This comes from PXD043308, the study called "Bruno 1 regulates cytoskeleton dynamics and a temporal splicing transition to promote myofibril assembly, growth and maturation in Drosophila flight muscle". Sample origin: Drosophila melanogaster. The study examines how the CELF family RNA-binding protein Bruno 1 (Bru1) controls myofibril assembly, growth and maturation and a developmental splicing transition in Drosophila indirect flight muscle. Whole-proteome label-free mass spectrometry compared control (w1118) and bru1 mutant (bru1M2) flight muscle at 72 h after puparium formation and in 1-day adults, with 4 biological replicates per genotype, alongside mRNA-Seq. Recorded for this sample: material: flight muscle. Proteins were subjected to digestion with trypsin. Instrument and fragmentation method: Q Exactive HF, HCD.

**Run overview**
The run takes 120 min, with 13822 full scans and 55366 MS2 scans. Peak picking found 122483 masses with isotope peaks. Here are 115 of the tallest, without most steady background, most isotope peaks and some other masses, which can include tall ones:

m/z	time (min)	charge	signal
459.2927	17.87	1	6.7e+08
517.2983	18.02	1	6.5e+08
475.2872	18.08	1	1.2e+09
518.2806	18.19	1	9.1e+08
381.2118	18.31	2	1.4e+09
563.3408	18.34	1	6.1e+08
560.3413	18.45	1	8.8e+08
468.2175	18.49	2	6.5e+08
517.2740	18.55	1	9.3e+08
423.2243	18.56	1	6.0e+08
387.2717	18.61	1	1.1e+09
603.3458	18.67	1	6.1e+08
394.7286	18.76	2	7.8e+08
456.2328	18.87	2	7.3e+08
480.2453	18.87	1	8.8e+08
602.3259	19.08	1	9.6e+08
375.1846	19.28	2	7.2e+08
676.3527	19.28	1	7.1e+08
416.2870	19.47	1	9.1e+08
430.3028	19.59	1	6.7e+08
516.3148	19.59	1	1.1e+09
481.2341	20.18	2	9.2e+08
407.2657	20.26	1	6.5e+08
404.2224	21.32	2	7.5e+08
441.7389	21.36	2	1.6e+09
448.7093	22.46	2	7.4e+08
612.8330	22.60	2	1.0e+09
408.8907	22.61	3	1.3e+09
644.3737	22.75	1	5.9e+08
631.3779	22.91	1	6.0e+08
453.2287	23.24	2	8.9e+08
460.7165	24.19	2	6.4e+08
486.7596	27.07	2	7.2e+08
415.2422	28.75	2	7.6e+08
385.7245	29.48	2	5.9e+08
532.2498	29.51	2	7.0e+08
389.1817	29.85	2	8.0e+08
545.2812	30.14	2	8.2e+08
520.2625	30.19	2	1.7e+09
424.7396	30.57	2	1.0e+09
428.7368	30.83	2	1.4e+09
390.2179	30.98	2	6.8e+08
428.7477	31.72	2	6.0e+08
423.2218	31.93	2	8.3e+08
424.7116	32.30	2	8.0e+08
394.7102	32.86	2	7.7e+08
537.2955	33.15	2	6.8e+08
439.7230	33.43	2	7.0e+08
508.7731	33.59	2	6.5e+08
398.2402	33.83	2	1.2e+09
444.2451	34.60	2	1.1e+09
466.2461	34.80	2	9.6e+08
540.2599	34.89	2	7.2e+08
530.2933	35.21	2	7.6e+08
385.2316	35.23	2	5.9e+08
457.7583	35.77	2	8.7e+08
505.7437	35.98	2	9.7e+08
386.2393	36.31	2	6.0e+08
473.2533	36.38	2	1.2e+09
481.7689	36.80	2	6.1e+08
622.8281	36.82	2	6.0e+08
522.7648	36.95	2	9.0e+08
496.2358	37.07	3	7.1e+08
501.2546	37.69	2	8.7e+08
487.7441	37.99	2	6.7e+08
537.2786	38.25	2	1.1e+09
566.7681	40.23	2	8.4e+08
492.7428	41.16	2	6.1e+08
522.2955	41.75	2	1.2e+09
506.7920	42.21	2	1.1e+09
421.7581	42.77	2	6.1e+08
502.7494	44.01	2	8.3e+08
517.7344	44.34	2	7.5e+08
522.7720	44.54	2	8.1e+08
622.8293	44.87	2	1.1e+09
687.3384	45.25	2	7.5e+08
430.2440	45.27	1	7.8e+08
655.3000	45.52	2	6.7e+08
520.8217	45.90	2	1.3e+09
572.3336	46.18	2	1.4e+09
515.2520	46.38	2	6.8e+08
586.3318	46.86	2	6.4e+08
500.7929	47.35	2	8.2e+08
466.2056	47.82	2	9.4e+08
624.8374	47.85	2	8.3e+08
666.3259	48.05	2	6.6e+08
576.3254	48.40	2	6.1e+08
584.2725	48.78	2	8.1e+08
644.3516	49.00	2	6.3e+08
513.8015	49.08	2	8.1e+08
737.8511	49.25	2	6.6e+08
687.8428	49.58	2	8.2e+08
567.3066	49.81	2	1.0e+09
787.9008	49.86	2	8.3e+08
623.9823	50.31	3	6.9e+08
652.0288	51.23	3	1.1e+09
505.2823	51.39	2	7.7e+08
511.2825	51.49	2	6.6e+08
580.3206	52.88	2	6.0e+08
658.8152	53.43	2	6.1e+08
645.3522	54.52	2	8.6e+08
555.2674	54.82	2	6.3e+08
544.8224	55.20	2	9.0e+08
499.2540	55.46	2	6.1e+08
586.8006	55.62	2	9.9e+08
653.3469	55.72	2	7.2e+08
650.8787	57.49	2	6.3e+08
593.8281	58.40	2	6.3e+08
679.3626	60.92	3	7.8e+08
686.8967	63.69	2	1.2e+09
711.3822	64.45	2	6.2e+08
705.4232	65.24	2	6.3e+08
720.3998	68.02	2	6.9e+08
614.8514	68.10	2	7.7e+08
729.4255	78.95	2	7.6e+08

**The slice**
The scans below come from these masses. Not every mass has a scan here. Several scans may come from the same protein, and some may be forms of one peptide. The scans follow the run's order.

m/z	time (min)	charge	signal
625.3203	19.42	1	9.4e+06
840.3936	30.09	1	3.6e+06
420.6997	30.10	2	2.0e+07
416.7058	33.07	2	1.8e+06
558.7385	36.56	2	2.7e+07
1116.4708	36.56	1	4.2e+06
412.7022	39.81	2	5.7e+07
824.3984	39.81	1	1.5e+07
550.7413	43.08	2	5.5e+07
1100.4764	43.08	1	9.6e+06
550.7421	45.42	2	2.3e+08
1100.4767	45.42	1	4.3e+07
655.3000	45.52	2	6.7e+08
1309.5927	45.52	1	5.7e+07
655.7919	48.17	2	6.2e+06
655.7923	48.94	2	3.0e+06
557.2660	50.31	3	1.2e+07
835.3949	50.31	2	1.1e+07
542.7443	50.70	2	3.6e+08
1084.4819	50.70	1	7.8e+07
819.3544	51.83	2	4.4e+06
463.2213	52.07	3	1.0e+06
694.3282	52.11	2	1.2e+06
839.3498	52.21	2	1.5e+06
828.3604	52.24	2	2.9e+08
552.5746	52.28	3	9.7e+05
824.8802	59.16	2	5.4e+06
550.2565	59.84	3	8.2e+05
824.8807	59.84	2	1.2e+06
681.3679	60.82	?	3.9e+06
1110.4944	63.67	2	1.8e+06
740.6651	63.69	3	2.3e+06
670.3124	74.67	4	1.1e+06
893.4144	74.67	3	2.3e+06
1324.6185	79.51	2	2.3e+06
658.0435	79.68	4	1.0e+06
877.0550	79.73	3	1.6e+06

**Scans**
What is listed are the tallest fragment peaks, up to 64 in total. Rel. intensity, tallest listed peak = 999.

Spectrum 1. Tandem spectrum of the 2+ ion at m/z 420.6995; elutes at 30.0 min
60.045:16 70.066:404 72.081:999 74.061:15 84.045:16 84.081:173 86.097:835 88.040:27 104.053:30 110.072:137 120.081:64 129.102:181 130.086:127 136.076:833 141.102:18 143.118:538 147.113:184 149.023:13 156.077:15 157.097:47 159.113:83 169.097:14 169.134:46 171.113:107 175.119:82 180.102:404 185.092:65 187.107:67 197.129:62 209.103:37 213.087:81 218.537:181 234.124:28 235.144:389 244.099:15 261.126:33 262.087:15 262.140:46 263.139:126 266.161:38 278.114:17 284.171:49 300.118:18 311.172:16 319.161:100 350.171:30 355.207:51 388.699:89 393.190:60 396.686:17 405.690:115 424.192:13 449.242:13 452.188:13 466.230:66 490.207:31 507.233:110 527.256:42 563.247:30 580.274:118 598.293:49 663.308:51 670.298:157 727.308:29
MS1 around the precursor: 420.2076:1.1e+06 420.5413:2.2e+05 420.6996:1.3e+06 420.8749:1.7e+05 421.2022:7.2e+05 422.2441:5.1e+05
Assignments: 147.113 (y1), 262.140 (y2), 319.161 (y3), 466.230 (y4), 580.274 (y5), 727.308 (y6), 261.126 (b2), 129.102 (y1-H2O), 130.086 (y1-NH3), 563.247 (y5-NH3), 663.308 (y6-CH4SO), 197.129 (b2-CH4SO), 311.172 (b3-CH4SO), 388.699 (precursor-CH4SO^2), 84.081 (imm. K-NH3), 86.097 (imm. L/I), 88.040 (imm. D), 104.053 (imm. M), 120.081 (imm. F)
Sequences that fit:
- LM(ox)NFGDK - 95%
From: Myosin regulatory light chain 2 (Mlc2, P18432)

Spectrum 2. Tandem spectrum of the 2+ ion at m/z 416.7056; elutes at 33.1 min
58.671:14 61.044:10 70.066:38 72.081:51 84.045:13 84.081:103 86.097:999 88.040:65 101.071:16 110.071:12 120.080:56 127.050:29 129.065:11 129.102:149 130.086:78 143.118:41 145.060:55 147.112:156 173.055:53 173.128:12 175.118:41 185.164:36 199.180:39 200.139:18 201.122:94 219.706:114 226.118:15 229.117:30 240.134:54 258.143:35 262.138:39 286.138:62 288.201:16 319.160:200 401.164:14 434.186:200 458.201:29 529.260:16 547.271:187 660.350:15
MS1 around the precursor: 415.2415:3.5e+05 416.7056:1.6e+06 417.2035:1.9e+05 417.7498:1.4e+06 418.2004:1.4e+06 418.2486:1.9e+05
Assignments: 147.112 (y1), 262.138 (y2), 319.160 (y3), 434.186 (y4), 547.271 (y5), 660.350 (y6), 173.055 (b2), 286.138 (b3), 129.102 (y1-H2O), 130.086 (y1-NH3), 529.260 (y5-H2O), 88.040 (a1), 145.060 (a2), 258.143 (a3), 201.122 (internal ID-CO), 229.117 (internal ID), 401.164 (internal IDGD), 84.081 (imm. K-NH3), 86.097 (imm. L/I)
Sequences that fit:
- DGLIDGDK - 99%
From: Myosin regulatory light chain 2 (Mlc2, P18432)

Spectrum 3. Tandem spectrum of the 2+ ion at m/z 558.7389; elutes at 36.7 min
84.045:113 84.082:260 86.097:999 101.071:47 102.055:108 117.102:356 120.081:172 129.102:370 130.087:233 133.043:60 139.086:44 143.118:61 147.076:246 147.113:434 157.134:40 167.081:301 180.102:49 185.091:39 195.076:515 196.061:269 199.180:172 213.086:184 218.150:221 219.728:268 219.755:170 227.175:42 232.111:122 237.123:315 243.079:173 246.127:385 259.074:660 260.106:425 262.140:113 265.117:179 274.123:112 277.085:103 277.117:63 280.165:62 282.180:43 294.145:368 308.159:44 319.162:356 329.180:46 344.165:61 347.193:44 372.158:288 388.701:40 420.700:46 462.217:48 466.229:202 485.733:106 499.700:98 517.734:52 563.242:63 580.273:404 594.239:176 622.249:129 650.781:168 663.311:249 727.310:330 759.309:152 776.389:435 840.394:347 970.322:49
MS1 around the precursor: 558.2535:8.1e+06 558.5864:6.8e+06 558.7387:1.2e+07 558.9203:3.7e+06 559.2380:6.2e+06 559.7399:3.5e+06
Against scan 1, the neutral mass is about 276.08 Da heavier. Recurring here: scan 1's y1, y2, y3, y4, y5 and y6.
Assignments: 147.113 (y1), 262.140 (y2), 319.162 (y3), 466.229 (y4), 580.273 (y5), 727.310 (y6), 840.394 (y7), 420.700 (y7^2), 277.085 (b2), 129.102 (y1-H2O), 130.087 (y1-NH3), 563.242 (y5-NH3), 663.311 (y6-CH4SO), 776.389 (y7-CH4SO), 388.701 (y7-CH4SO^2), 213.086 (b2-CH4SO), 259.074 (b2-H2O), 372.158 (b3-H2O), 102.055 (a1), 84.045 (imm. E-H2O), 84.082 (imm. K-NH3), 86.097 (imm. L/I), 120.081 (imm. F)
Sequences that fit:
- EM(ox)LM(ox)NFGDK - 99%
From: Myosin regulatory light chain 2 (Mlc2, P18432)
Likely interfering peptide: VC(cam)ILGDQQHC(cam)DEAK (3+), giving 218.150 (y2), 260.106 (b2), 347.193 (y3), 462.217 (y4), 622.249 (y5), 759.309 (y6)

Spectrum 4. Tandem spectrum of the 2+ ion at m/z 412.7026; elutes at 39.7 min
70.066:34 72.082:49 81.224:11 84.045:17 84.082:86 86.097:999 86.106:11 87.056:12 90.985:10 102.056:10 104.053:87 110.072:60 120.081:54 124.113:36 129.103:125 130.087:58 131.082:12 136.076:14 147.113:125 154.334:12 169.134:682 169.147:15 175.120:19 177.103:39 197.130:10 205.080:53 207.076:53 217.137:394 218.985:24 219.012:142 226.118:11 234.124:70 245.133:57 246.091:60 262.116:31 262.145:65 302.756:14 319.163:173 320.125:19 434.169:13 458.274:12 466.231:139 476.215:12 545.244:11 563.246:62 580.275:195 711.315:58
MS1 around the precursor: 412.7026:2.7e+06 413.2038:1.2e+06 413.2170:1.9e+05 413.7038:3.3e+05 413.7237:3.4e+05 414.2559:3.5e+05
Relative to scan 1, the neutral mass is about 15.99 Da lighter. The peaks in common include that scan's y1, y3, y4 and y5. Shifted by that mass: that scan's b2 to 245.133, y6 to 711.315.
Assignments: 147.113 (y1), 319.163 (y3), 466.231 (y4), 580.275 (y5), 711.315 (y6), 245.133 (b2), 129.103 (y1-H2O), 130.087 (y1-NH3), 563.246 (y5-NH3), 217.137 (a2), 246.091 (internal MN), 320.125 (internal FGD), 434.169 (internal NFGD), 84.082 (imm. K-NH3), 86.097 (imm. L/I), 87.056 (imm. N), 104.053 (imm. M), 120.081 (imm. F)
Sequences that fit:
- LMNFGDK - 99%
From: Myosin regulatory light chain 2 (Mlc2, P18432)

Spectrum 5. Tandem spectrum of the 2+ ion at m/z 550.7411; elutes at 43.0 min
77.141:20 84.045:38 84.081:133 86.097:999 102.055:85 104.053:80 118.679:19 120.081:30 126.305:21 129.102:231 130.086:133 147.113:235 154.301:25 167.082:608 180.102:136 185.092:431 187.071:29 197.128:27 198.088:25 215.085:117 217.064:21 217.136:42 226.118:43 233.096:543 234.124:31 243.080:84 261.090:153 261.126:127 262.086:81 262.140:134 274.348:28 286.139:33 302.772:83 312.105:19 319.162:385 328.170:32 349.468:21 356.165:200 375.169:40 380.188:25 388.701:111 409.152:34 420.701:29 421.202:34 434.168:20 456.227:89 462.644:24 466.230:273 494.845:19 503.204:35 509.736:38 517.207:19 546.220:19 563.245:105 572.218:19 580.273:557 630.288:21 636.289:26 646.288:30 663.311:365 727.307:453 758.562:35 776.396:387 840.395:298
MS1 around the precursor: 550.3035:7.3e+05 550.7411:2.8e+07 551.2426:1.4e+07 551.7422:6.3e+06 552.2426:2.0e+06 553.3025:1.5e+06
Relative to scan 3, this peptide measures about 16.00 Da lighter. Recurring here: that scan's y1, y2, y3, y4, y5, y6, y7 and y7^2. Moved by the same mass: scan 3's b2 to 261.090.
Assignments: 147.113 (y1), 262.140 (y2), 319.162 (y3), 466.230 (y4), 580.273 (y5), 727.307 (y6), 840.395 (y7), 420.701 (y7^2), 261.090 (b2), 129.102 (y1-H2O), 130.086 (y1-NH3), 563.245 (y5-NH3), 663.311 (y6-CH4SO), 776.396 (y7-CH4SO), 388.701 (y7-CH4SO^2), 243.080 (b2-H2O), 356.165 (b3-H2O), 503.204 (b4-H2O), 102.055 (a1), 233.096 (a2), 261.126 (internal LM(ox)), 262.086 (internal M(ox)N), 375.169 (internal LM(ox)N), 409.152 (internal M(ox)NF), 434.168 (internal NFGD), 84.045 (imm. E-H2O), 84.081 (imm. K-NH3), 86.097 (imm. L/I), 104.053 (imm. M), 120.081 (imm. F)
Sequences that fit:
- EMLM(ox)NFGDK - 99%
From: Myosin regulatory light chain 2 (Mlc2, P18432)

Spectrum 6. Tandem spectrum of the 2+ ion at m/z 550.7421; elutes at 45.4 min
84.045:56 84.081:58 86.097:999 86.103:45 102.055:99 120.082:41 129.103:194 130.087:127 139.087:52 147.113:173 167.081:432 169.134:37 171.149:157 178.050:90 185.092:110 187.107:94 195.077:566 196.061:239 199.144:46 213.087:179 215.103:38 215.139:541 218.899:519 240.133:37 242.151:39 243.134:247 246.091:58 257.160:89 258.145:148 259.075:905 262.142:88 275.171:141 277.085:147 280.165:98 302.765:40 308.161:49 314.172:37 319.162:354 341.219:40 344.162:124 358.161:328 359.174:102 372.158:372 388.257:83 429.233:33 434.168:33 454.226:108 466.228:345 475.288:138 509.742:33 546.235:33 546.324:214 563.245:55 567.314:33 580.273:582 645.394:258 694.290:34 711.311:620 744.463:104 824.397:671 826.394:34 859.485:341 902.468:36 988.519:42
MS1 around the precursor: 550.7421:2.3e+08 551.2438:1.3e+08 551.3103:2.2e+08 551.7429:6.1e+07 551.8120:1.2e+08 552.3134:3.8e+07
Same precursor as scan 5, but 2 min later. A modification may sit on another residue here, which would move the fragments between the two sites. Recurring here: that scan's y1, y2, y3, y4 and y5.
Assignments: 147.113 (y1), 262.142 (y2), 319.162 (y3), 466.228 (y4), 580.273 (y5), 711.311 (y6), 824.397 (y7), 277.085 (b2), 129.103 (y1-H2O), 130.087 (y1-NH3), 563.245 (y5-NH3), 694.290 (y6-NH3), 213.087 (b2-CH4SO), 259.075 (b2-H2O), 372.158 (b3-H2O), 102.055 (a1), 246.091 (internal MN), 359.174 (internal LMN), 434.168 (internal NFGD), 84.045 (imm. E-H2O), 84.081 (imm. K-NH3), 86.097 (imm. L/I), 120.082 (imm. F)
Sequences that fit:
- EM(ox)LMNFGDK - 99%
From: Myosin regulatory light chain 2 (Mlc2, P18432)
Likely interfering peptide: LEDVVASIQK (2+), giving 243.134 (b2), 275.171 (y2), 358.161 (b3), 388.257 (y3), 475.288 (y4), 546.324 (y5), 645.394 (y6), 744.463 (y7), 859.485 (y8)

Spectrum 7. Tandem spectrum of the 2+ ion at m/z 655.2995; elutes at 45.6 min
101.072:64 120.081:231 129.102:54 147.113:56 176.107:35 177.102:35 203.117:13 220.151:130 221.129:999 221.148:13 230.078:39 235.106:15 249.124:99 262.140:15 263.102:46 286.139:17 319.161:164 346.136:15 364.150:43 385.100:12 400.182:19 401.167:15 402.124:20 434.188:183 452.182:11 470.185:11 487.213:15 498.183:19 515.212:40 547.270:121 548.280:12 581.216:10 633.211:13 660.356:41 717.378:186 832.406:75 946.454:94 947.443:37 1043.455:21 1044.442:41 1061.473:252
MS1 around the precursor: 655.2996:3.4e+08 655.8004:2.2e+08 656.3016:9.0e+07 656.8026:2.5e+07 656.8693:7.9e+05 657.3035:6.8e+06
Compared with scan 2, the neutral mass is about 477.19 Da heavier. Recurring here: that scan's y1, y2, y3, y4, y5 and y6.
Assignments: 147.113 (y1), 262.140 (y2), 319.161 (y3), 434.188 (y4), 547.270 (y5), 660.356 (y6), 717.378 (y7), 832.406 (y8), 946.454 (y9), 1061.473 (y10), 249.124 (b2), 364.150 (b3), 129.102 (y1-H2O), 1043.455 (y10-H2O), 1044.442 (y10-NH3), 346.136 (b3-H2O), 633.211 (b6-NH3), 221.129 (a2), 230.078 (internal DN), 235.106 (internal FD-CO), 263.102 (internal FD), 286.139 (internal DGL), 400.182 (internal NDGL), 401.167 (internal IDGD), 402.124 (internal DNDG), 120.081 (imm. F)
Sequences that fit:
- TFDNDGLIDGDK - 99%
From: Myosin regulatory light chain 2 (Mlc2, P18432)

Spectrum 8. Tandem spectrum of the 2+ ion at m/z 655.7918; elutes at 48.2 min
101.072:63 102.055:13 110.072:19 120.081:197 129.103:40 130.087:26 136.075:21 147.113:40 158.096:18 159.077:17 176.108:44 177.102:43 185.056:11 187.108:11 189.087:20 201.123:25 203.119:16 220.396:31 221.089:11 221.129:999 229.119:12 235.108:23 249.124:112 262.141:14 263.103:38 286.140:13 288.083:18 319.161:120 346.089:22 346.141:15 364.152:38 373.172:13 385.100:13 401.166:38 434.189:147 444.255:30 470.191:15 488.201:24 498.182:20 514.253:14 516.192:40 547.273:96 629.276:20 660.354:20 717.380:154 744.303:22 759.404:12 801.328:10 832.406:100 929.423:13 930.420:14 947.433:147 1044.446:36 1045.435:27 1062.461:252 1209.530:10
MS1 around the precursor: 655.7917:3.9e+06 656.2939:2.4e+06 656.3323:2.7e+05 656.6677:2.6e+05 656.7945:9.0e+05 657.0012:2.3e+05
Relative to scan 7, the neutral mass is about 0.98 Da heavier. The peaks in common include that scan's y1, y2, y3, y4, y5, y6, y7 and y8. Shifted by that mass: scan 7's y9 to 947.433, y10 to 1062.461.
Assignments: 147.113 (y1), 262.141 (y2), 319.161 (y3), 434.189 (y4), 547.273 (y5), 660.354 (y6), 717.380 (y7), 832.406 (y8), 947.433 (y9), 1062.461 (y10), 1209.530 (y11), 249.124 (b2), 364.152 (b3), 129.103 (y1-H2O), 130.087 (y1-NH3), 929.423 (y9-H2O), 1044.446 (y10-H2O), 1045.435 (y10-NH3), 346.141 (b3-H2O), 221.129 (a2), 201.123 (internal ID-CO), 229.119 (internal ID), 235.108 (internal FD-CO), 263.103 (internal FD), 286.140 (internal DGL), 288.083 (internal N(deam)DG), 346.089 (internal DN(deam)D), 401.166 (internal N(deam)DGL), 120.081 (imm. F), 930.420 (y9-H2O iso1)
Sequences that fit:
- TFDN(deam)DGLIDGDK - 99%
From: Myosin regulatory light chain 2 (Mlc2, P18432)

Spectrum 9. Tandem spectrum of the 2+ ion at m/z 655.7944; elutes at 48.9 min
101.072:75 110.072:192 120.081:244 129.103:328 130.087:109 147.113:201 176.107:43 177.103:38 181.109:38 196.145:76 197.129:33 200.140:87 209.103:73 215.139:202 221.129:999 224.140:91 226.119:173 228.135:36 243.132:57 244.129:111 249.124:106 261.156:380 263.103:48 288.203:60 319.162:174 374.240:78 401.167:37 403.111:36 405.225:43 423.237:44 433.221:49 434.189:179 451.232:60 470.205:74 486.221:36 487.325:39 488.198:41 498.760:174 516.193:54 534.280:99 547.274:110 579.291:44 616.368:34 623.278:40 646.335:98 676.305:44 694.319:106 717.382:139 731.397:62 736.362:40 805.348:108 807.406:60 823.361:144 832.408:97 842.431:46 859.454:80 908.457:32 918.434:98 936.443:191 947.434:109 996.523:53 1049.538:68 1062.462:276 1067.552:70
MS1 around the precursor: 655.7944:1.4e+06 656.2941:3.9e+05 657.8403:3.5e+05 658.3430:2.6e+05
The same precursor as scan 8. Recurring here: scan 8's y1, y3, y4, y5, y7, y8, y9 and y10.
Assignments: 147.113 (y1), 319.162 (y3), 434.189 (y4), 547.274 (y5), 717.382 (y7), 832.408 (y8), 947.434 (y9), 1062.462 (y10), 249.124 (b2), 129.103 (y1-H2O), 130.087 (y1-NH3), 244.129 (y2-H2O), 221.129 (a2), 401.167 (internal N(deam)DGL), 403.111 (internal DN(deam)DG), 120.081 (imm. F)
Sequences that fit:
- TFDN(deam)DGLIDGDK - 99%
From: Myosin regulatory light chain 2 (Mlc2, P18432)

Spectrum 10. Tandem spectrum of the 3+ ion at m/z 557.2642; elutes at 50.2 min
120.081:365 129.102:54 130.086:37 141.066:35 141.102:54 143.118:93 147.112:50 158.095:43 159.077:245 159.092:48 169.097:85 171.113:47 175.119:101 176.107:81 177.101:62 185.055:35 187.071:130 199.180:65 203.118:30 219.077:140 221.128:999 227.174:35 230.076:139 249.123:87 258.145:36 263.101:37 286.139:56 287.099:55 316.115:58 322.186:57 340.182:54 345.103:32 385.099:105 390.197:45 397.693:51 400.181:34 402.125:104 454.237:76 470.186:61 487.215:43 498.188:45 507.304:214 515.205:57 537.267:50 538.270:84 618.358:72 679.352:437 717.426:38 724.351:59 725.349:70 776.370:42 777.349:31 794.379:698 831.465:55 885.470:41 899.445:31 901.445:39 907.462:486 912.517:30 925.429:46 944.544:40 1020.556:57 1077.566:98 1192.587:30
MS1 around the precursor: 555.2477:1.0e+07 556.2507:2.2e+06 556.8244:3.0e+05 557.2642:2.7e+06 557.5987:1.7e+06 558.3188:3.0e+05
Relative to scan 7, this peptide measures about 360.19 Da heavier. The peaks in common include scan 7's b2. Moved by the same mass: that scan's y1 to 507.304 (y3 here), y3 to 679.352 (y5 here), y4 to 794.379 (y6 here), y5 to 907.462 (y7 here), y6 to 1020.556 (y8 here).
Assignments: 175.119 (y1), 322.186 (y2), 507.304 (y3), 679.352 (y5), 340.182 (y5^2), 794.379 (y6), 397.693 (y6^2), 907.462 (y7), 454.237 (y7^2), 1020.556 (y8), 1077.566 (y9), 1192.587 (y10), 249.123 (b2), 158.095 (y1-NH3), 776.370 (y6-H2O), 777.349 (y6-NH3), 221.128 (a2), 143.118 (internal GL-CO), 171.113 (internal GL), 199.180 (internal LI-CO), 227.174 (internal LI), 230.076 (internal DN), 263.101 (internal FD), 286.139 (internal DGL), 287.099 (internal NDG), 345.103 (internal DND), 400.181 (internal NDGL), 402.125 (internal DNDG), 120.081 (imm. F)
Sequences that fit:
- TFDNDGLIDGDK(cam)FR - 90%
From: Myosin regulatory light chain 2 (Mlc2, P18432)

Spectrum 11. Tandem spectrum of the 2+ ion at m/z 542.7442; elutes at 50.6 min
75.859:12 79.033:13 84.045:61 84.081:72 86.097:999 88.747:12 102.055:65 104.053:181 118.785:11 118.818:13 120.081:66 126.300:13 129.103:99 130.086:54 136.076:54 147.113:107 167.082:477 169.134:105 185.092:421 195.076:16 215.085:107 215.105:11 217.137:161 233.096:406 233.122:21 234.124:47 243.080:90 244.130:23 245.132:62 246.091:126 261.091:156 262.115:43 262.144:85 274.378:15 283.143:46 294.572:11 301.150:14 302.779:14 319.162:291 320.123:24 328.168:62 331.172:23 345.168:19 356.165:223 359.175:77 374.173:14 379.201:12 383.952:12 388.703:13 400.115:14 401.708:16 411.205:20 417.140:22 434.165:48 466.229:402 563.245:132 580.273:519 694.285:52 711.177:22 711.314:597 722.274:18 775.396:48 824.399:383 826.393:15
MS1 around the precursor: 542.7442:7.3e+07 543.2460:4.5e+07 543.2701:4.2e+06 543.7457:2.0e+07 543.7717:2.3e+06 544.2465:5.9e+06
Against scan 5, this peptide measures about 15.99 Da lighter. The peaks in common include that scan's b2, y1, y3, y4 and y5. Moved by the same mass: that scan's y6 to 711.314, y7 to 824.399.
Assignments: 147.113 (y1), 319.162 (y3), 466.229 (y4), 580.273 (y5), 711.314 (y6), 356.165 (y6^2), 824.399 (y7), 261.091 (b2), 374.173 (b3), 129.103 (y1-H2O), 130.086 (y1-NH3), 244.130 (y2-H2O), 301.150 (y3-H2O), 563.245 (y5-NH3), 694.285 (y6-NH3), 243.080 (b2-H2O), 102.055 (a1), 233.096 (a2), 217.137 (internal ML-CO), 245.132 (internal ML), 246.091 (internal MN), 320.123 (internal FGD), 359.175 (internal LMN), 434.165 (internal NFGD), 84.045 (imm. E-H2O), 84.081 (imm. K-NH3), 86.097 (imm. L/I), 104.053 (imm. M), 120.081 (imm. F)
Sequences that fit:
- EMLMNFGDK - 99%
From: Myosin regulatory light chain 2 (Mlc2, P18432)

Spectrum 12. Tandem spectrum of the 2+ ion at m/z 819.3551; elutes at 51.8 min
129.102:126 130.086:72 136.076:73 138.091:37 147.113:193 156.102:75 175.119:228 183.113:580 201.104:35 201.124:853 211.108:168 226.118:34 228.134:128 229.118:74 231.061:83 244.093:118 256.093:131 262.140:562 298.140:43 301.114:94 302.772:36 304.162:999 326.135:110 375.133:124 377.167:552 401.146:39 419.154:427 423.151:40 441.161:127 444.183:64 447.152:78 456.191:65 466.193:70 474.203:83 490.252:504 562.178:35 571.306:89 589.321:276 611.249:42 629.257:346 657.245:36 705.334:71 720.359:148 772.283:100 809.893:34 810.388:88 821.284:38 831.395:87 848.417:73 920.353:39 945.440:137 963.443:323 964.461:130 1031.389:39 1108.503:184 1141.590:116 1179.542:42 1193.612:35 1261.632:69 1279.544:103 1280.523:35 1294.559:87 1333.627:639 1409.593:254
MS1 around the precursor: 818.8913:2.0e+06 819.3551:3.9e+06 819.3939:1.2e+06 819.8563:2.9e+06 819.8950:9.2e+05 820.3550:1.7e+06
Assignments: 147.113 (y1), 262.140 (y2), 377.167 (y3), 490.252 (y4), 589.321 (y5), 720.359 (y6), 848.417 (y7), 945.440 (y8), 1108.503 (y9), 1179.542 (y10), 1294.559 (y11), 1409.593 (y12), 229.118 (b2), 129.102 (y1-H2O), 130.086 (y1-NH3), 571.306 (y5-H2O), 831.395 (y7-NH3), 211.108 (b2-H2O), 326.135 (b3-H2O), 441.161 (b4-H2O), 772.283 (b7-H2O), 1031.389 (b9-H2O), 201.124 (a2), 231.061 (internal DD), 447.152 (internal DAYD(-h2o)), 456.191 (internal D(-h2o)QMV), 136.076 (imm. Y)
Sequences that fit:
- EVDDAYD(-h2o)QMVIDDK - 65%
- EVDD(-h2o)AYDQMVIDDK - 10%
- something unlisted - 25%
From: Myosin regulatory light chain 2 (Mlc2, P18432), if the peptide is right

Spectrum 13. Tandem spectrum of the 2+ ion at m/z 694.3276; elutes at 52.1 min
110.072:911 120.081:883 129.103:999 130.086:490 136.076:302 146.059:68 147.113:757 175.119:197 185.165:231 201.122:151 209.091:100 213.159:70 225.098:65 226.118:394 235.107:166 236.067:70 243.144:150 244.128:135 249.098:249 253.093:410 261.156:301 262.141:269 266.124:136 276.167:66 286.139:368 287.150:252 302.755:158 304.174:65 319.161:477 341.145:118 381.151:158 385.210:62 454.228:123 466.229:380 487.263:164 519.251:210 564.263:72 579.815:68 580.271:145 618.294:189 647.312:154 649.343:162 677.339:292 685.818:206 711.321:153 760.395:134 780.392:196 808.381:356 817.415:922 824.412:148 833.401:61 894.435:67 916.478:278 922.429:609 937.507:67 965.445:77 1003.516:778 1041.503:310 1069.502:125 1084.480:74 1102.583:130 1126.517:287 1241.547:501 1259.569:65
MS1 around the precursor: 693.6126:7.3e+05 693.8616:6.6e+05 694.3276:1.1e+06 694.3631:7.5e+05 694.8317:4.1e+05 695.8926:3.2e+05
Relative to scan 11, this peptide measures about 303.17 Da heavier. Recurring here: scan 11's y1, y3, y4, y5, y6 and y7. Shifted by that mass: that scan's b2 to 564.263 (b4 here), b3 to 677.339 (b5 here).
Assignments: 147.113 (y1), 262.141 (y2), 319.161 (y3), 466.229 (y4), 580.271 (y5), 711.321 (y6), 824.412 (y7), 1084.480 (y9), 304.174 (b2), 564.263 (b4), 677.339 (b5), 808.381 (b6), 922.429 (b7), 1069.502 (b8), 1126.517 (b9), 1241.547 (b10), 129.103 (y1-H2O), 130.086 (y1-NH3), 244.128 (y2-H2O), 287.150 (b2-NH3), 780.392 (a6), 894.435 (a7), 1041.503 (a8), 685.818 (precursor-NH3^2), 120.081 (imm. F)
Sequences that fit:
- FREMLMNFGDK - 99%
From: Myosin regulatory light chain 2 (Mlc2, P18432)
Likely interfering peptide: GDIVSVGLQGGETR (2+), giving 175.119 (y1), 276.167 (y2), 286.139 (b3), 385.210 (b4), 519.251 (y5), 647.312 (y6), 760.395 (y7), 817.415 (y8), 1003.516 (y10), 1102.583 (y11)

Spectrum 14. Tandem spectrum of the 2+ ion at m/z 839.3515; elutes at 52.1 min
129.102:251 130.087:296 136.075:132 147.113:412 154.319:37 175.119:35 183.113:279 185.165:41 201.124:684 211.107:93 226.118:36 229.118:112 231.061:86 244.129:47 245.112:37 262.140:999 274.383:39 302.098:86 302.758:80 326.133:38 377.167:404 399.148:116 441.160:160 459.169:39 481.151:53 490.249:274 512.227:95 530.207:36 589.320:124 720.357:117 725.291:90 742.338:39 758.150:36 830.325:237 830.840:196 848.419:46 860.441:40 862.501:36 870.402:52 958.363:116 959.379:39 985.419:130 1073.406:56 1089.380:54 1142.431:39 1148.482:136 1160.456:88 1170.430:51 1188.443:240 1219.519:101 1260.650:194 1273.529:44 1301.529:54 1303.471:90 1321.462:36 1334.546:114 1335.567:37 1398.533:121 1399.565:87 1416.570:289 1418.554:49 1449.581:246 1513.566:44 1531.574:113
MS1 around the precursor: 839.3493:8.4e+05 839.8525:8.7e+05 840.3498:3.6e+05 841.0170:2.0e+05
Assignments: 147.113 (y1), 262.140 (y2), 377.167 (y3), 490.249 (y4), 589.320 (y5), 720.357 (y6), 848.419 (y7), 985.419 (y8), 1148.482 (y9), 1219.519 (y10), 1334.546 (y11), 1449.581 (y12), 725.291 (y12^2), 229.118 (b2), 459.169 (b4), 530.207 (b5), 1089.380 (b9), 1188.443 (b10), 1301.529 (b11), 1416.570 (b12), 1531.574 (b13), 129.102 (y1-H2O), 130.087 (y1-NH3), 244.129 (y2-H2O), 245.112 (y2-NH3), 211.107 (b2-H2O), 326.133 (b3-H2O), 441.160 (b4-H2O), 1170.430 (b10-H2O), 1398.533 (b12-H2O), 1513.566 (b13-H2O), 201.124 (a2), 1160.456 (a10), 1273.529 (a11), 830.840 (precursor-NH3^2), 231.061 (internal DD), 302.098 (internal DDA), 136.075 (imm. Y)
Sequences that fit:
- EVDDAYDQMVIDDK plus a sodium ion in place of a proton (+21.982 Da), site not determined - 90%
From: Myosin regulatory light chain 2 (Mlc2, P18432)

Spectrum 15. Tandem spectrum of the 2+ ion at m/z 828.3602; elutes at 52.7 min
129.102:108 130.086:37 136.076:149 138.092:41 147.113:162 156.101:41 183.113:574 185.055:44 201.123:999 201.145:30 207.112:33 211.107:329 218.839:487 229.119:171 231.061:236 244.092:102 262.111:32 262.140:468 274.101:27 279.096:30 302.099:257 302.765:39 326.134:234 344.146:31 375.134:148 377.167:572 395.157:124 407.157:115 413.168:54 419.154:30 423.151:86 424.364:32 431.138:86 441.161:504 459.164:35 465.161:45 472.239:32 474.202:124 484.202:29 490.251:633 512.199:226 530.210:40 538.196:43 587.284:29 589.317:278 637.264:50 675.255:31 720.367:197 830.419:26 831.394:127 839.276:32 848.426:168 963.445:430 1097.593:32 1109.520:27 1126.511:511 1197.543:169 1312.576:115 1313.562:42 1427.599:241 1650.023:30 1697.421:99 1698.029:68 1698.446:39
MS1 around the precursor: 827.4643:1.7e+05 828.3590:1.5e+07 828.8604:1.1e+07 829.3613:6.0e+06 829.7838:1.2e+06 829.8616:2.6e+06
Compared with scan 14, the neutral mass is about 21.98 Da lighter. Shared peaks include that scan's b5, y1, y2, y3, y4, y5, y6 and y7. Shifted by that mass: scan 14's y8 to 963.445, y9 to 1126.511, y10 to 1197.543, y11 to 1312.576, y12 to 1427.599.
Assignments: 147.113 (y1), 262.140 (y2), 377.167 (y3), 490.251 (y4), 589.317 (y5), 720.367 (y6), 848.426 (y7), 963.445 (y8), 1126.511 (y9), 1197.543 (y10), 1312.576 (y11), 1427.599 (y12), 229.119 (b2), 344.146 (b3), 530.210 (b5), 129.102 (y1-H2O), 130.086 (y1-NH3), 472.239 (y4-H2O), 831.394 (y7-NH3), 211.107 (b2-H2O), 326.134 (b3-H2O), 441.161 (b4-H2O), 512.199 (b5-H2O), 675.255 (b6-H2O), 201.123 (a2), 231.061 (internal DD), 244.092 (internal DQ), 279.096 (internal YD), 302.099 (internal DDA), 375.134 (internal DQM), 407.157 (internal YDQ), 465.161 (internal DDAY), 474.202 (internal DQMV), 538.196 (internal YDQM), 136.076 (imm. Y)
Sequences that fit:
- EVDDAYDQMVIDDK - 99%
From: Myosin regulatory light chain 2 (Mlc2, P18432)

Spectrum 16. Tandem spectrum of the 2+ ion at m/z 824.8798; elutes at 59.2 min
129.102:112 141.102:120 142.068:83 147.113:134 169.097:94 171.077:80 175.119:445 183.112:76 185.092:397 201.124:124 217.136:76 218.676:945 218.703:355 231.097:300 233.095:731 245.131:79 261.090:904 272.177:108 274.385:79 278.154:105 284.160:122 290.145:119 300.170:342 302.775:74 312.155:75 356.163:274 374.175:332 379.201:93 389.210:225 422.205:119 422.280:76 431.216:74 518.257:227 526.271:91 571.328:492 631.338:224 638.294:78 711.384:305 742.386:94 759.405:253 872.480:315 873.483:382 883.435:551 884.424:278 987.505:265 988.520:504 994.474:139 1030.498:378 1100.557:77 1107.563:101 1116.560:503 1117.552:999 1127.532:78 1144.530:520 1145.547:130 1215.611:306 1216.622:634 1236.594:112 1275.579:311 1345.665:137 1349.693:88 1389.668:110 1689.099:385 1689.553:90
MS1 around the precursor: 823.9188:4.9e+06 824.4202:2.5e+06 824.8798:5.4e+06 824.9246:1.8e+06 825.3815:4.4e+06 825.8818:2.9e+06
Compared with scan 11, the neutral mass is about 564.27 Da heavier. Recurring here: scan 11's b2, b3 and y1. Shifted by that mass, divided by the ion's charge: scan 11's y3 to 883.435 (y7 here), y4 to 1030.498 (y8 here), y5 to 1144.530 (y9 here), y6 to 1275.579 (y10 here), y6^2 to 638.294 (y10^2 here).
Assignments: 147.113 (y1), 278.154 (y2), 379.201 (y3), 526.271 (y4), 711.384 (y5), 883.435 (y7), 1030.498 (y8), 1144.530 (y9), 1275.579 (y10), 638.294 (y10^2), 261.090 (b2), 374.175 (b3), 129.102 (y1-H2O), 1127.532 (y9-NH3), 356.163 (b3-H2O), 233.095 (a2)
Sequences that fit:
- EMLMNFGDK(cam)FTMK - 75%
- something unlisted - 25%
From: Myosin regulatory light chain 2 (Mlc2, P18432), if the peptide is right

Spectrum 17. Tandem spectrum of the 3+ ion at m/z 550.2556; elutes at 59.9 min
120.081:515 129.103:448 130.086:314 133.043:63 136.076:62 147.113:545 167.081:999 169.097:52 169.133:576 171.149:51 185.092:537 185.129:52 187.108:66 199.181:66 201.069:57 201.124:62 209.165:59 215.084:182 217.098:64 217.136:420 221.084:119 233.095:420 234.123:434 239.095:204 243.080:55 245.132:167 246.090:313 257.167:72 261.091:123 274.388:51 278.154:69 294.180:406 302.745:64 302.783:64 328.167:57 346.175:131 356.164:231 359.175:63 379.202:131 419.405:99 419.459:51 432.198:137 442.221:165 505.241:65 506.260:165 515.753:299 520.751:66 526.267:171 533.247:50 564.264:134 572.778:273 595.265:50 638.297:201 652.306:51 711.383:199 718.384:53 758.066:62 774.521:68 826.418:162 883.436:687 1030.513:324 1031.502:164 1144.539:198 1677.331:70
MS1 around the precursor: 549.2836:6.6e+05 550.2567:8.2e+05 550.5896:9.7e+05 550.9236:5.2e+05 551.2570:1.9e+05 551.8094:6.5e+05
Against scan 11, this peptide measures about 564.27 Da heavier. The peaks in common include that scan's b2 and y1. Shifted by that mass, divided by the ion's charge: that scan's y3 to 883.436 (y7 here), y4 to 1030.513 (y8 here), y5 to 1144.539 (y9 here), y6^2 to 638.297 (y10^2 here).
Assignments: 147.113 (y1), 278.154 (y2), 379.202 (y3), 526.267 (y4), 711.383 (y5), 826.418 (y6), 883.436 (y7), 442.221 (y7^2), 1030.513 (y8), 515.753 (y8^2), 1144.539 (y9), 572.778 (y9^2), 638.297 (y10^2), 261.091 (b2), 129.103 (y1-H2O), 130.086 (y1-NH3), 564.264 (y9-NH3^2), 243.080 (b2-H2O), 356.164 (b3-H2O), 233.095 (a2), 346.175 (a3), 217.136 (internal ML-CO), 245.132 (internal ML), 246.090 (internal MN), 359.175 (internal LMN), 505.241 (internal FGDK(cam)), 120.081 (imm. F)
Sequences that fit:
- EMLMNFGDK(cam)FTMK - 90%
From: Myosin regulatory light chain 2 (Mlc2, P18432)

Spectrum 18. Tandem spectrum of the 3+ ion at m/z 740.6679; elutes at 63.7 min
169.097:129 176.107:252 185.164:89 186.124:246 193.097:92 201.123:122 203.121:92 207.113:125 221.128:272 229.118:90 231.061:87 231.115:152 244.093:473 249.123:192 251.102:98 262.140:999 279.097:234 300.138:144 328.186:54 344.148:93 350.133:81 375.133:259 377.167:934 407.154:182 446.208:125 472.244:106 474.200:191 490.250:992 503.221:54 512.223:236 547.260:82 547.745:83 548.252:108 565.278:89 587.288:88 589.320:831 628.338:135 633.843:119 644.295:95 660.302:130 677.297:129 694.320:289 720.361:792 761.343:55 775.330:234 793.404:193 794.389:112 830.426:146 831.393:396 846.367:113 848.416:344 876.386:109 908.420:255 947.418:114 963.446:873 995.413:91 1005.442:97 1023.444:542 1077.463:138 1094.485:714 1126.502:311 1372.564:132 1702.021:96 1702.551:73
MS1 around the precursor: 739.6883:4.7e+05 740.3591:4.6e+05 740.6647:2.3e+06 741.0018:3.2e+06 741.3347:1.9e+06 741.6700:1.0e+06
Against scan 15, this peptide measures about 564.28 Da heavier. The peaks in common include scan 15's y2, y3, y4, y5, y6, y7, y8 and y9. Shifted by that mass: that scan's b2 to 793.404 (b6 here), b3 to 908.420 (b7 here), b5 to 1094.485 (b9 here).
Assignments: 262.140 (y2), 377.167 (y3), 490.250 (y4), 589.320 (y5), 720.361 (y6), 848.416 (y7), 963.446 (y8), 1126.502 (y9), 249.123 (b2), 565.278 (b4), 694.320 (b5), 793.404 (b6), 908.420 (b7), 1023.444 (b8), 512.223 (b8^2), 1094.485 (b9), 547.745 (b9^2), 1372.564 (b11), 472.244 (y4-H2O), 831.393 (y7-NH3), 231.115 (b2-H2O), 547.260 (b4-H2O), 548.252 (b4-NH3), 677.297 (b5-NH3), 1005.442 (b8-H2O), 503.221 (b8-H2O^2), 1077.463 (b9-NH3), 221.128 (a2), 201.123 (internal EV-CO), 229.118 (internal EV), 231.061 (internal DD), 244.093 (internal DQ), 251.102 (internal YD-CO), 279.097 (internal YD), 328.186 (internal VID), 344.148 (internal EVD), 350.133 (internal DAY), 375.133 (internal DQM), 407.154 (internal YDQ), 446.208 (internal MK(cam)E), 474.200 (internal DQMV)
Sequences that fit:
- FTMK(cam)EVDDAYDQMVIDDK - 70%
- something unlisted - 30%
From: Myosin regulatory light chain 2 (Mlc2, P18432), if the peptide is right

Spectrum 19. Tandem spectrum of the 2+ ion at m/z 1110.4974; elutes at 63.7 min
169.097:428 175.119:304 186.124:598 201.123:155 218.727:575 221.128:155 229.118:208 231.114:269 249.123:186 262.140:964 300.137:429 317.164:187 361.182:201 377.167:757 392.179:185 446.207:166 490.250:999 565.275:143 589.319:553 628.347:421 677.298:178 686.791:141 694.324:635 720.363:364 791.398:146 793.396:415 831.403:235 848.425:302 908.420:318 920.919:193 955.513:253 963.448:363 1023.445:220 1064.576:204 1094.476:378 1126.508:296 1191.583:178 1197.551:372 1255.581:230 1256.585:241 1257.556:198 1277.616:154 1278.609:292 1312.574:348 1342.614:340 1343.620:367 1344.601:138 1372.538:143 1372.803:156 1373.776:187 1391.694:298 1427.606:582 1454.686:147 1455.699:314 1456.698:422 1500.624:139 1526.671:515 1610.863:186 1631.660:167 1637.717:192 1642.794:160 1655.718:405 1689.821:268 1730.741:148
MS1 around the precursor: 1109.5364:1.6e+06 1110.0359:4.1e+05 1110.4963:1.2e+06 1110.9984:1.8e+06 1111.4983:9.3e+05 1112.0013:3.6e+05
Relative to scan 15, the neutral mass is about 564.27 Da heavier. Shared peaks include scan 15's y5, y6, y7, y8, y9, y10, y11 and y12. Moved by the same mass: scan 15's b2 to 793.396 (b6 here), b3 to 908.420 (b7 here), b5 to 1094.476 (b9 here).
Assignments: 262.140 (y2), 377.167 (y3), 490.250 (y4), 589.319 (y5), 720.363 (y6), 848.425 (y7), 963.448 (y8), 1126.508 (y9), 1197.551 (y10), 1312.574 (y11), 1427.606 (y12), 1526.671 (y13), 1655.718 (y14), 920.919 (y15^2), 249.123 (b2), 565.275 (b4), 694.324 (b5), 793.396 (b6), 908.420 (b7), 1023.445 (b8), 1094.476 (b9), 1257.556 (b10), 686.791 (b11^2), 1500.624 (b12), 1631.660 (b13), 1730.741 (b14), 831.403 (y7-NH3), 1637.717 (y14-H2O), 231.114 (b2-H2O), 677.298 (b5-NH3), 221.128 (a2), 201.123 (internal EV-CO), 229.118 (internal EV), 317.164 (internal MK(cam)), 446.207 (internal MK(cam)E)
Sequences that fit:
- FTMK(cam)EVDDAYDQMVIDDK - 90%
From: Myosin regulatory light chain 2 (Mlc2, P18432)

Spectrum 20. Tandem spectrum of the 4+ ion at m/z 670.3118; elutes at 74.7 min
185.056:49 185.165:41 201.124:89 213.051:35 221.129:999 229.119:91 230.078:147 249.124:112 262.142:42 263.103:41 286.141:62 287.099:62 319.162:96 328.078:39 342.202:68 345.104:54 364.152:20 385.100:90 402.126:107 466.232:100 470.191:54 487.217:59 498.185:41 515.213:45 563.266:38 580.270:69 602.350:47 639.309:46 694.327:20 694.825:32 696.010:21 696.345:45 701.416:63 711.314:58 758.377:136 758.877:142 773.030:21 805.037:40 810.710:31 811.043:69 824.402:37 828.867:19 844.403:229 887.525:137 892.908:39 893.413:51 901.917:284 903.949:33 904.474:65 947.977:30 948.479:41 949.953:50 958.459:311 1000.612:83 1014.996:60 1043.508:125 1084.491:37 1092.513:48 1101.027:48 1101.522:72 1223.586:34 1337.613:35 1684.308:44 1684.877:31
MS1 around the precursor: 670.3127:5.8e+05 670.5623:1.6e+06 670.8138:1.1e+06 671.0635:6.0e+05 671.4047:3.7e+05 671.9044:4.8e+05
Against scan 10, this peptide measures about 1008.45 Da heavier. The peaks in common include that scan's b2. Moved by the same mass, divided by the ion's charge: scan 10's y5^2 to 844.403 (y14^2 here), y6^2 to 901.917 (y15^2 here), y7^2 to 958.459 (y16^2 here).
Assignments: 262.142 (y2), 319.162 (y3), 466.232 (y4), 580.270 (y5), 711.314 (y6), 824.402 (y7), 1084.491 (y9), 694.327 (y11^2), 758.377 (y12^2), 844.403 (y14^2), 563.266 (y14^3), 901.917 (y15^2), 958.459 (y16^2), 639.309 (y16^3), 1014.996 (y17^2), 1043.508 (y18^2), 696.010 (y18^3), 1101.027 (y19^2), 810.710 (y21^3), 249.124 (b2), 364.152 (b3), 892.908 (y15-H2O^2), 893.413 (y15-NH3^2), 949.953 (y16-NH3^2), 1092.513 (y19-NH3^2), 221.129 (a2), 201.124 (internal ID-CO), 229.119 (internal ID), 230.078 (internal DN), 263.103 (internal FD), 286.141 (internal DGL), 287.099 (internal NDG), 342.202 (internal LID), 345.104 (internal DND), 402.126 (internal DNDG), 694.825 (y11^2 iso1), 696.345 (y18^3 iso1), 758.877 (y12^2 iso1), 811.043 (y21^3 iso1), 1101.522 (y19^2 iso1)
Sequences that fit:
- TFDNDGLIDGDKFREMLMNFGDK - 99%
From: Myosin regulatory light chain 2 (Mlc2, P18432)

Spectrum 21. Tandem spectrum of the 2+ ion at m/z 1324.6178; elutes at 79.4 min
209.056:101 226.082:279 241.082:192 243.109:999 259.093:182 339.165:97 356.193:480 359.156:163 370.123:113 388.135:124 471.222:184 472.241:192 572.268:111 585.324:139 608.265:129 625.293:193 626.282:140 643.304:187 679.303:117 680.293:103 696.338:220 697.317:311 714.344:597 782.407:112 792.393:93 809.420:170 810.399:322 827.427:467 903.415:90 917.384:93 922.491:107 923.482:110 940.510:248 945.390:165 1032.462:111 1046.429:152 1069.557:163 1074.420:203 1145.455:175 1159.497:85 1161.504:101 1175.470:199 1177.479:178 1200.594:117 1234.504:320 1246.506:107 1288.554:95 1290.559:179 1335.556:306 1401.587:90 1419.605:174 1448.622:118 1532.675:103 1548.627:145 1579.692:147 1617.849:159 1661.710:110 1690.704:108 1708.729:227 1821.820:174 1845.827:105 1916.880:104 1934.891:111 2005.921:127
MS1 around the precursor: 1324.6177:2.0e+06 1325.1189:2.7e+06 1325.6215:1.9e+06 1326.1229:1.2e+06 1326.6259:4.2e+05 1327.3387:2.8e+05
Assignments: 1177.479 (y10), 1234.504 (y11), 1335.556 (y12), 1448.622 (y13), 1579.692 (y14), 1708.729 (y15), 1821.820 (y16), 1934.891 (y17), 2005.921 (y18), 243.109 (b2), 356.193 (b3), 471.222 (b4), 572.268 (b5), 643.304 (b6), 714.344 (b7), 827.427 (b8), 940.510 (b9), 1069.557 (b10), 1200.594 (b11), 1690.704 (y15-H2O), 1916.880 (y17-H2O), 226.082 (b2-NH3), 339.165 (b3-NH3), 625.293 (b6-H2O), 626.282 (b6-NH3), 696.338 (b7-H2O), 697.317 (b7-NH3), 809.420 (b8-H2O), 810.399 (b8-NH3), 922.491 (b9-H2O), 923.482 (b9-NH3), 241.082 (internal EE-H2O), 259.093 (internal EE), 359.156 (internal DTAA), 370.123 (internal EEE-H2O), 388.135 (internal EEE)
Sequences that fit:
- NQIDTAALIEMLTGK(cam)GEEEEEEAA - 40%
- NQIDTAALIEMLTGKGE(cam)EEEEEAA - 5%
- NQIDTAALIEMLTGKGEE(cam)EEEEAA - 5%
- NQIDTAALIEMLTGKGEEEEEE(cam)AA - 5%
- something unlisted - 45%
From: Myosin regulatory light chain 2 (Mlc2, P18432), if the peptide is right

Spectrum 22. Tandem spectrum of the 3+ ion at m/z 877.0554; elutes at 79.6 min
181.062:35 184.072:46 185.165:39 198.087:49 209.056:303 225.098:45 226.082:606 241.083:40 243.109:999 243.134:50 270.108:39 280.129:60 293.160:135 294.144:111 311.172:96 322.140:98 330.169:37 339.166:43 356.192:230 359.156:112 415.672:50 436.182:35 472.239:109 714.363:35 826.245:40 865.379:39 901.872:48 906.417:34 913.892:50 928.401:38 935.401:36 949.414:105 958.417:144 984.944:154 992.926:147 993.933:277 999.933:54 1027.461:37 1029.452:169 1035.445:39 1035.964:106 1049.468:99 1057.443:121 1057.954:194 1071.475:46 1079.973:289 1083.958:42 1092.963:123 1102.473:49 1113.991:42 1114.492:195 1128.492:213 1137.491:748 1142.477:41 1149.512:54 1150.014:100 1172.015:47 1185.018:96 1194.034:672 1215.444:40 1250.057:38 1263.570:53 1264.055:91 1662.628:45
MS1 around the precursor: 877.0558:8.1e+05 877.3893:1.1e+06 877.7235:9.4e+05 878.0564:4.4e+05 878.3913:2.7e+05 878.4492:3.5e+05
Assignments: 1215.444 (y11), 901.872 (y16^2), 958.417 (y17^2), 993.933 (y18^2), 1029.452 (y19^2), 1079.973 (y20^2), 1137.491 (y21^2), 1194.034 (y22^2), 243.109 (b2), 356.192 (b3), 949.414 (y17-H2O^2), 1071.475 (y20-NH3^2), 1128.492 (y21-H2O^2), 1185.018 (y22-H2O^2), 225.098 (b2-H2O), 226.082 (b2-NH3), 339.166 (b3-NH3), 243.134 (internal IE), 330.169 (internal IDT), 359.156 (internal DTAA)
Sequences that fit:
- NQIDTAALIEMLTGKGEEEEEEAA with a calcium ion in place of two protons (+37.947 Da); the site is not settled - 40%
- something unlisted - 60%
From: Myosin regulatory light chain 2 (Mlc2, P18432), if the peptide is right

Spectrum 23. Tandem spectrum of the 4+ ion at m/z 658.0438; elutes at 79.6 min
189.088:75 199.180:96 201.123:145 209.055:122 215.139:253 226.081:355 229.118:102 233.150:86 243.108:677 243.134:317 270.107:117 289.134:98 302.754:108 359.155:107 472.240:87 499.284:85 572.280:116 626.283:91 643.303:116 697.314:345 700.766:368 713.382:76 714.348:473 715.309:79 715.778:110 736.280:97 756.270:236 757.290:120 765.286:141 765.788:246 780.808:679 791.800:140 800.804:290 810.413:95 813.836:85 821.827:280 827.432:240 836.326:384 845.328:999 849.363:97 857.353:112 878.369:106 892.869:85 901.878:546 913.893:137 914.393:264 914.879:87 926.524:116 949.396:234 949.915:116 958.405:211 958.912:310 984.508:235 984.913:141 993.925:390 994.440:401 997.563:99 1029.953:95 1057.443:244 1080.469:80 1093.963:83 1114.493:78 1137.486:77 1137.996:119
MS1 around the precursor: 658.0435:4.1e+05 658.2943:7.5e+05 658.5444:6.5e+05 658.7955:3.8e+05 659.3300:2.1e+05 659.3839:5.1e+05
Assignments: 780.808 (y14^2), 845.328 (y15^2), 901.878 (y16^2), 958.405 (y17^2), 993.925 (y18^2), 1137.486 (y21^2), 243.108 (b2), 643.303 (b6), 714.348 (b7), 827.432 (b8), 836.326 (y15-H2O^2), 892.869 (y16-H2O^2), 949.396 (y17-H2O^2), 949.915 (y17-NH3^2), 984.913 (y18-H2O^2), 226.081 (b2-NH3), 626.283 (b6-NH3), 697.314 (b7-NH3), 810.413 (b8-NH3), 201.123 (internal ID-CO), 215.139 (internal LT), 229.118 (internal ID), 243.134 (internal IE), 359.155 (internal DTAA), 958.912 (y17^2 iso1), 1137.996 (y21^2 iso1)
Sequences that fit:
- NQIDTAALIEMLTGKGEEEEEEAA plus a calcium ion in place of two protons (+37.947 Da), site not determined - 40%
- something unlisted - 60%
From: Myosin regulatory light chain 2 (Mlc2, P18432), if the peptide is right

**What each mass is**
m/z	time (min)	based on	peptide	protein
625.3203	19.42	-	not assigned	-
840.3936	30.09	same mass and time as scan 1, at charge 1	LM(ox)NFGDK	Mlc2
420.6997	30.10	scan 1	LM(ox)NFGDK	Mlc2
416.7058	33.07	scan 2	DGLIDGDK	Mlc2
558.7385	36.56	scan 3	EM(ox)LM(ox)NFGDK	Mlc2
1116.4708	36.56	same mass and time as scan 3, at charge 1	EM(ox)LM(ox)NFGDK	Mlc2
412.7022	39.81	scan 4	LMNFGDK	Mlc2
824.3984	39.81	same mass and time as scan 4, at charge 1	LMNFGDK	Mlc2
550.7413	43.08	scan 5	EMLM(ox)NFGDK	Mlc2
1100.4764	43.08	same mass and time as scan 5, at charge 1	EMLM(ox)NFGDK	Mlc2
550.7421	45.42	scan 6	EM(ox)LMNFGDK	Mlc2
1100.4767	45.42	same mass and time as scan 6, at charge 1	EM(ox)LMNFGDK	Mlc2
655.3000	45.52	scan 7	TFDNDGLIDGDK	Mlc2
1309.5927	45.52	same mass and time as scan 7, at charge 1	TFDNDGLIDGDK	Mlc2
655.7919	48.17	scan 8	TFDN(deam)DGLIDGDK	Mlc2
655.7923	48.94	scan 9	TFDN(deam)DGLIDGDK	Mlc2
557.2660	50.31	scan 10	TFDNDGLIDGDK(cam)FR	Mlc2
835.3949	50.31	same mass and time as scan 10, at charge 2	TFDNDGLIDGDK(cam)FR	Mlc2
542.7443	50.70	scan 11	EMLMNFGDK	Mlc2
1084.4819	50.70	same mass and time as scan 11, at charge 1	EMLMNFGDK	Mlc2
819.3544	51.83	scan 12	EVDDAYD(-h2o)QMVIDDK (uncertain)	Mlc2, if the peptide is right
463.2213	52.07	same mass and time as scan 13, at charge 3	FREMLMNFGDK	Mlc2
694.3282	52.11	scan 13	FREMLMNFGDK	Mlc2
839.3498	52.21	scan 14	EVDDAYDQMVIDDK with a sodium ion in place of a proton (+21.982 Da); the site is not settled	Mlc2
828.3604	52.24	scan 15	EVDDAYDQMVIDDK	Mlc2
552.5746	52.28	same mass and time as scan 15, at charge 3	EVDDAYDQMVIDDK	Mlc2
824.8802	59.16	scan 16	EMLMNFGDK(cam)FTMK (uncertain)	Mlc2, if the peptide is right
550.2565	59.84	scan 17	EMLMNFGDK(cam)FTMK	Mlc2
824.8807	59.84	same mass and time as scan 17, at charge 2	EMLMNFGDK(cam)FTMK	Mlc2
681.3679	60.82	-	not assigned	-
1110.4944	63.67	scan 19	FTMK(cam)EVDDAYDQMVIDDK	Mlc2
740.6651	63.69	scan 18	FTMK(cam)EVDDAYDQMVIDDK (uncertain)	Mlc2, if the peptide is right
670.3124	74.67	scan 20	TFDNDGLIDGDKFREMLMNFGDK	Mlc2
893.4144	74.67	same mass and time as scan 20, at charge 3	TFDNDGLIDGDKFREMLMNFGDK	Mlc2
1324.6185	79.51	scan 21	NQIDTAALIEMLTGK(cam)GEEEEEEAA (only a guess)	Mlc2, if the peptide is right
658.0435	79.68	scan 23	NQIDTAALIEMLTGKGEEEEEEAA, carrying a calcium ion in place of two protons (+37.947 Da) at an undetermined site (only a guess)	Mlc2, if the peptide is right
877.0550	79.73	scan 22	NQIDTAALIEMLTGKGEEEEEEAA with a calcium ion in place of two protons (+37.947 Da); the site is not settled (only a guess)	Mlc2, if the peptide is right

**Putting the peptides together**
- Scans 1, 2, 3, 4, 5, 6, 7, 8, 9, 10, 11, 13, 14, 15, 17, 19 and 20: 10 peptides of Myosin regulatory light chain 2 (Mlc2, P18432). These scans cover residues 158-198 of its 222 residues. Scans 12, 16, 18, 21, 22 and 23 may belong here too.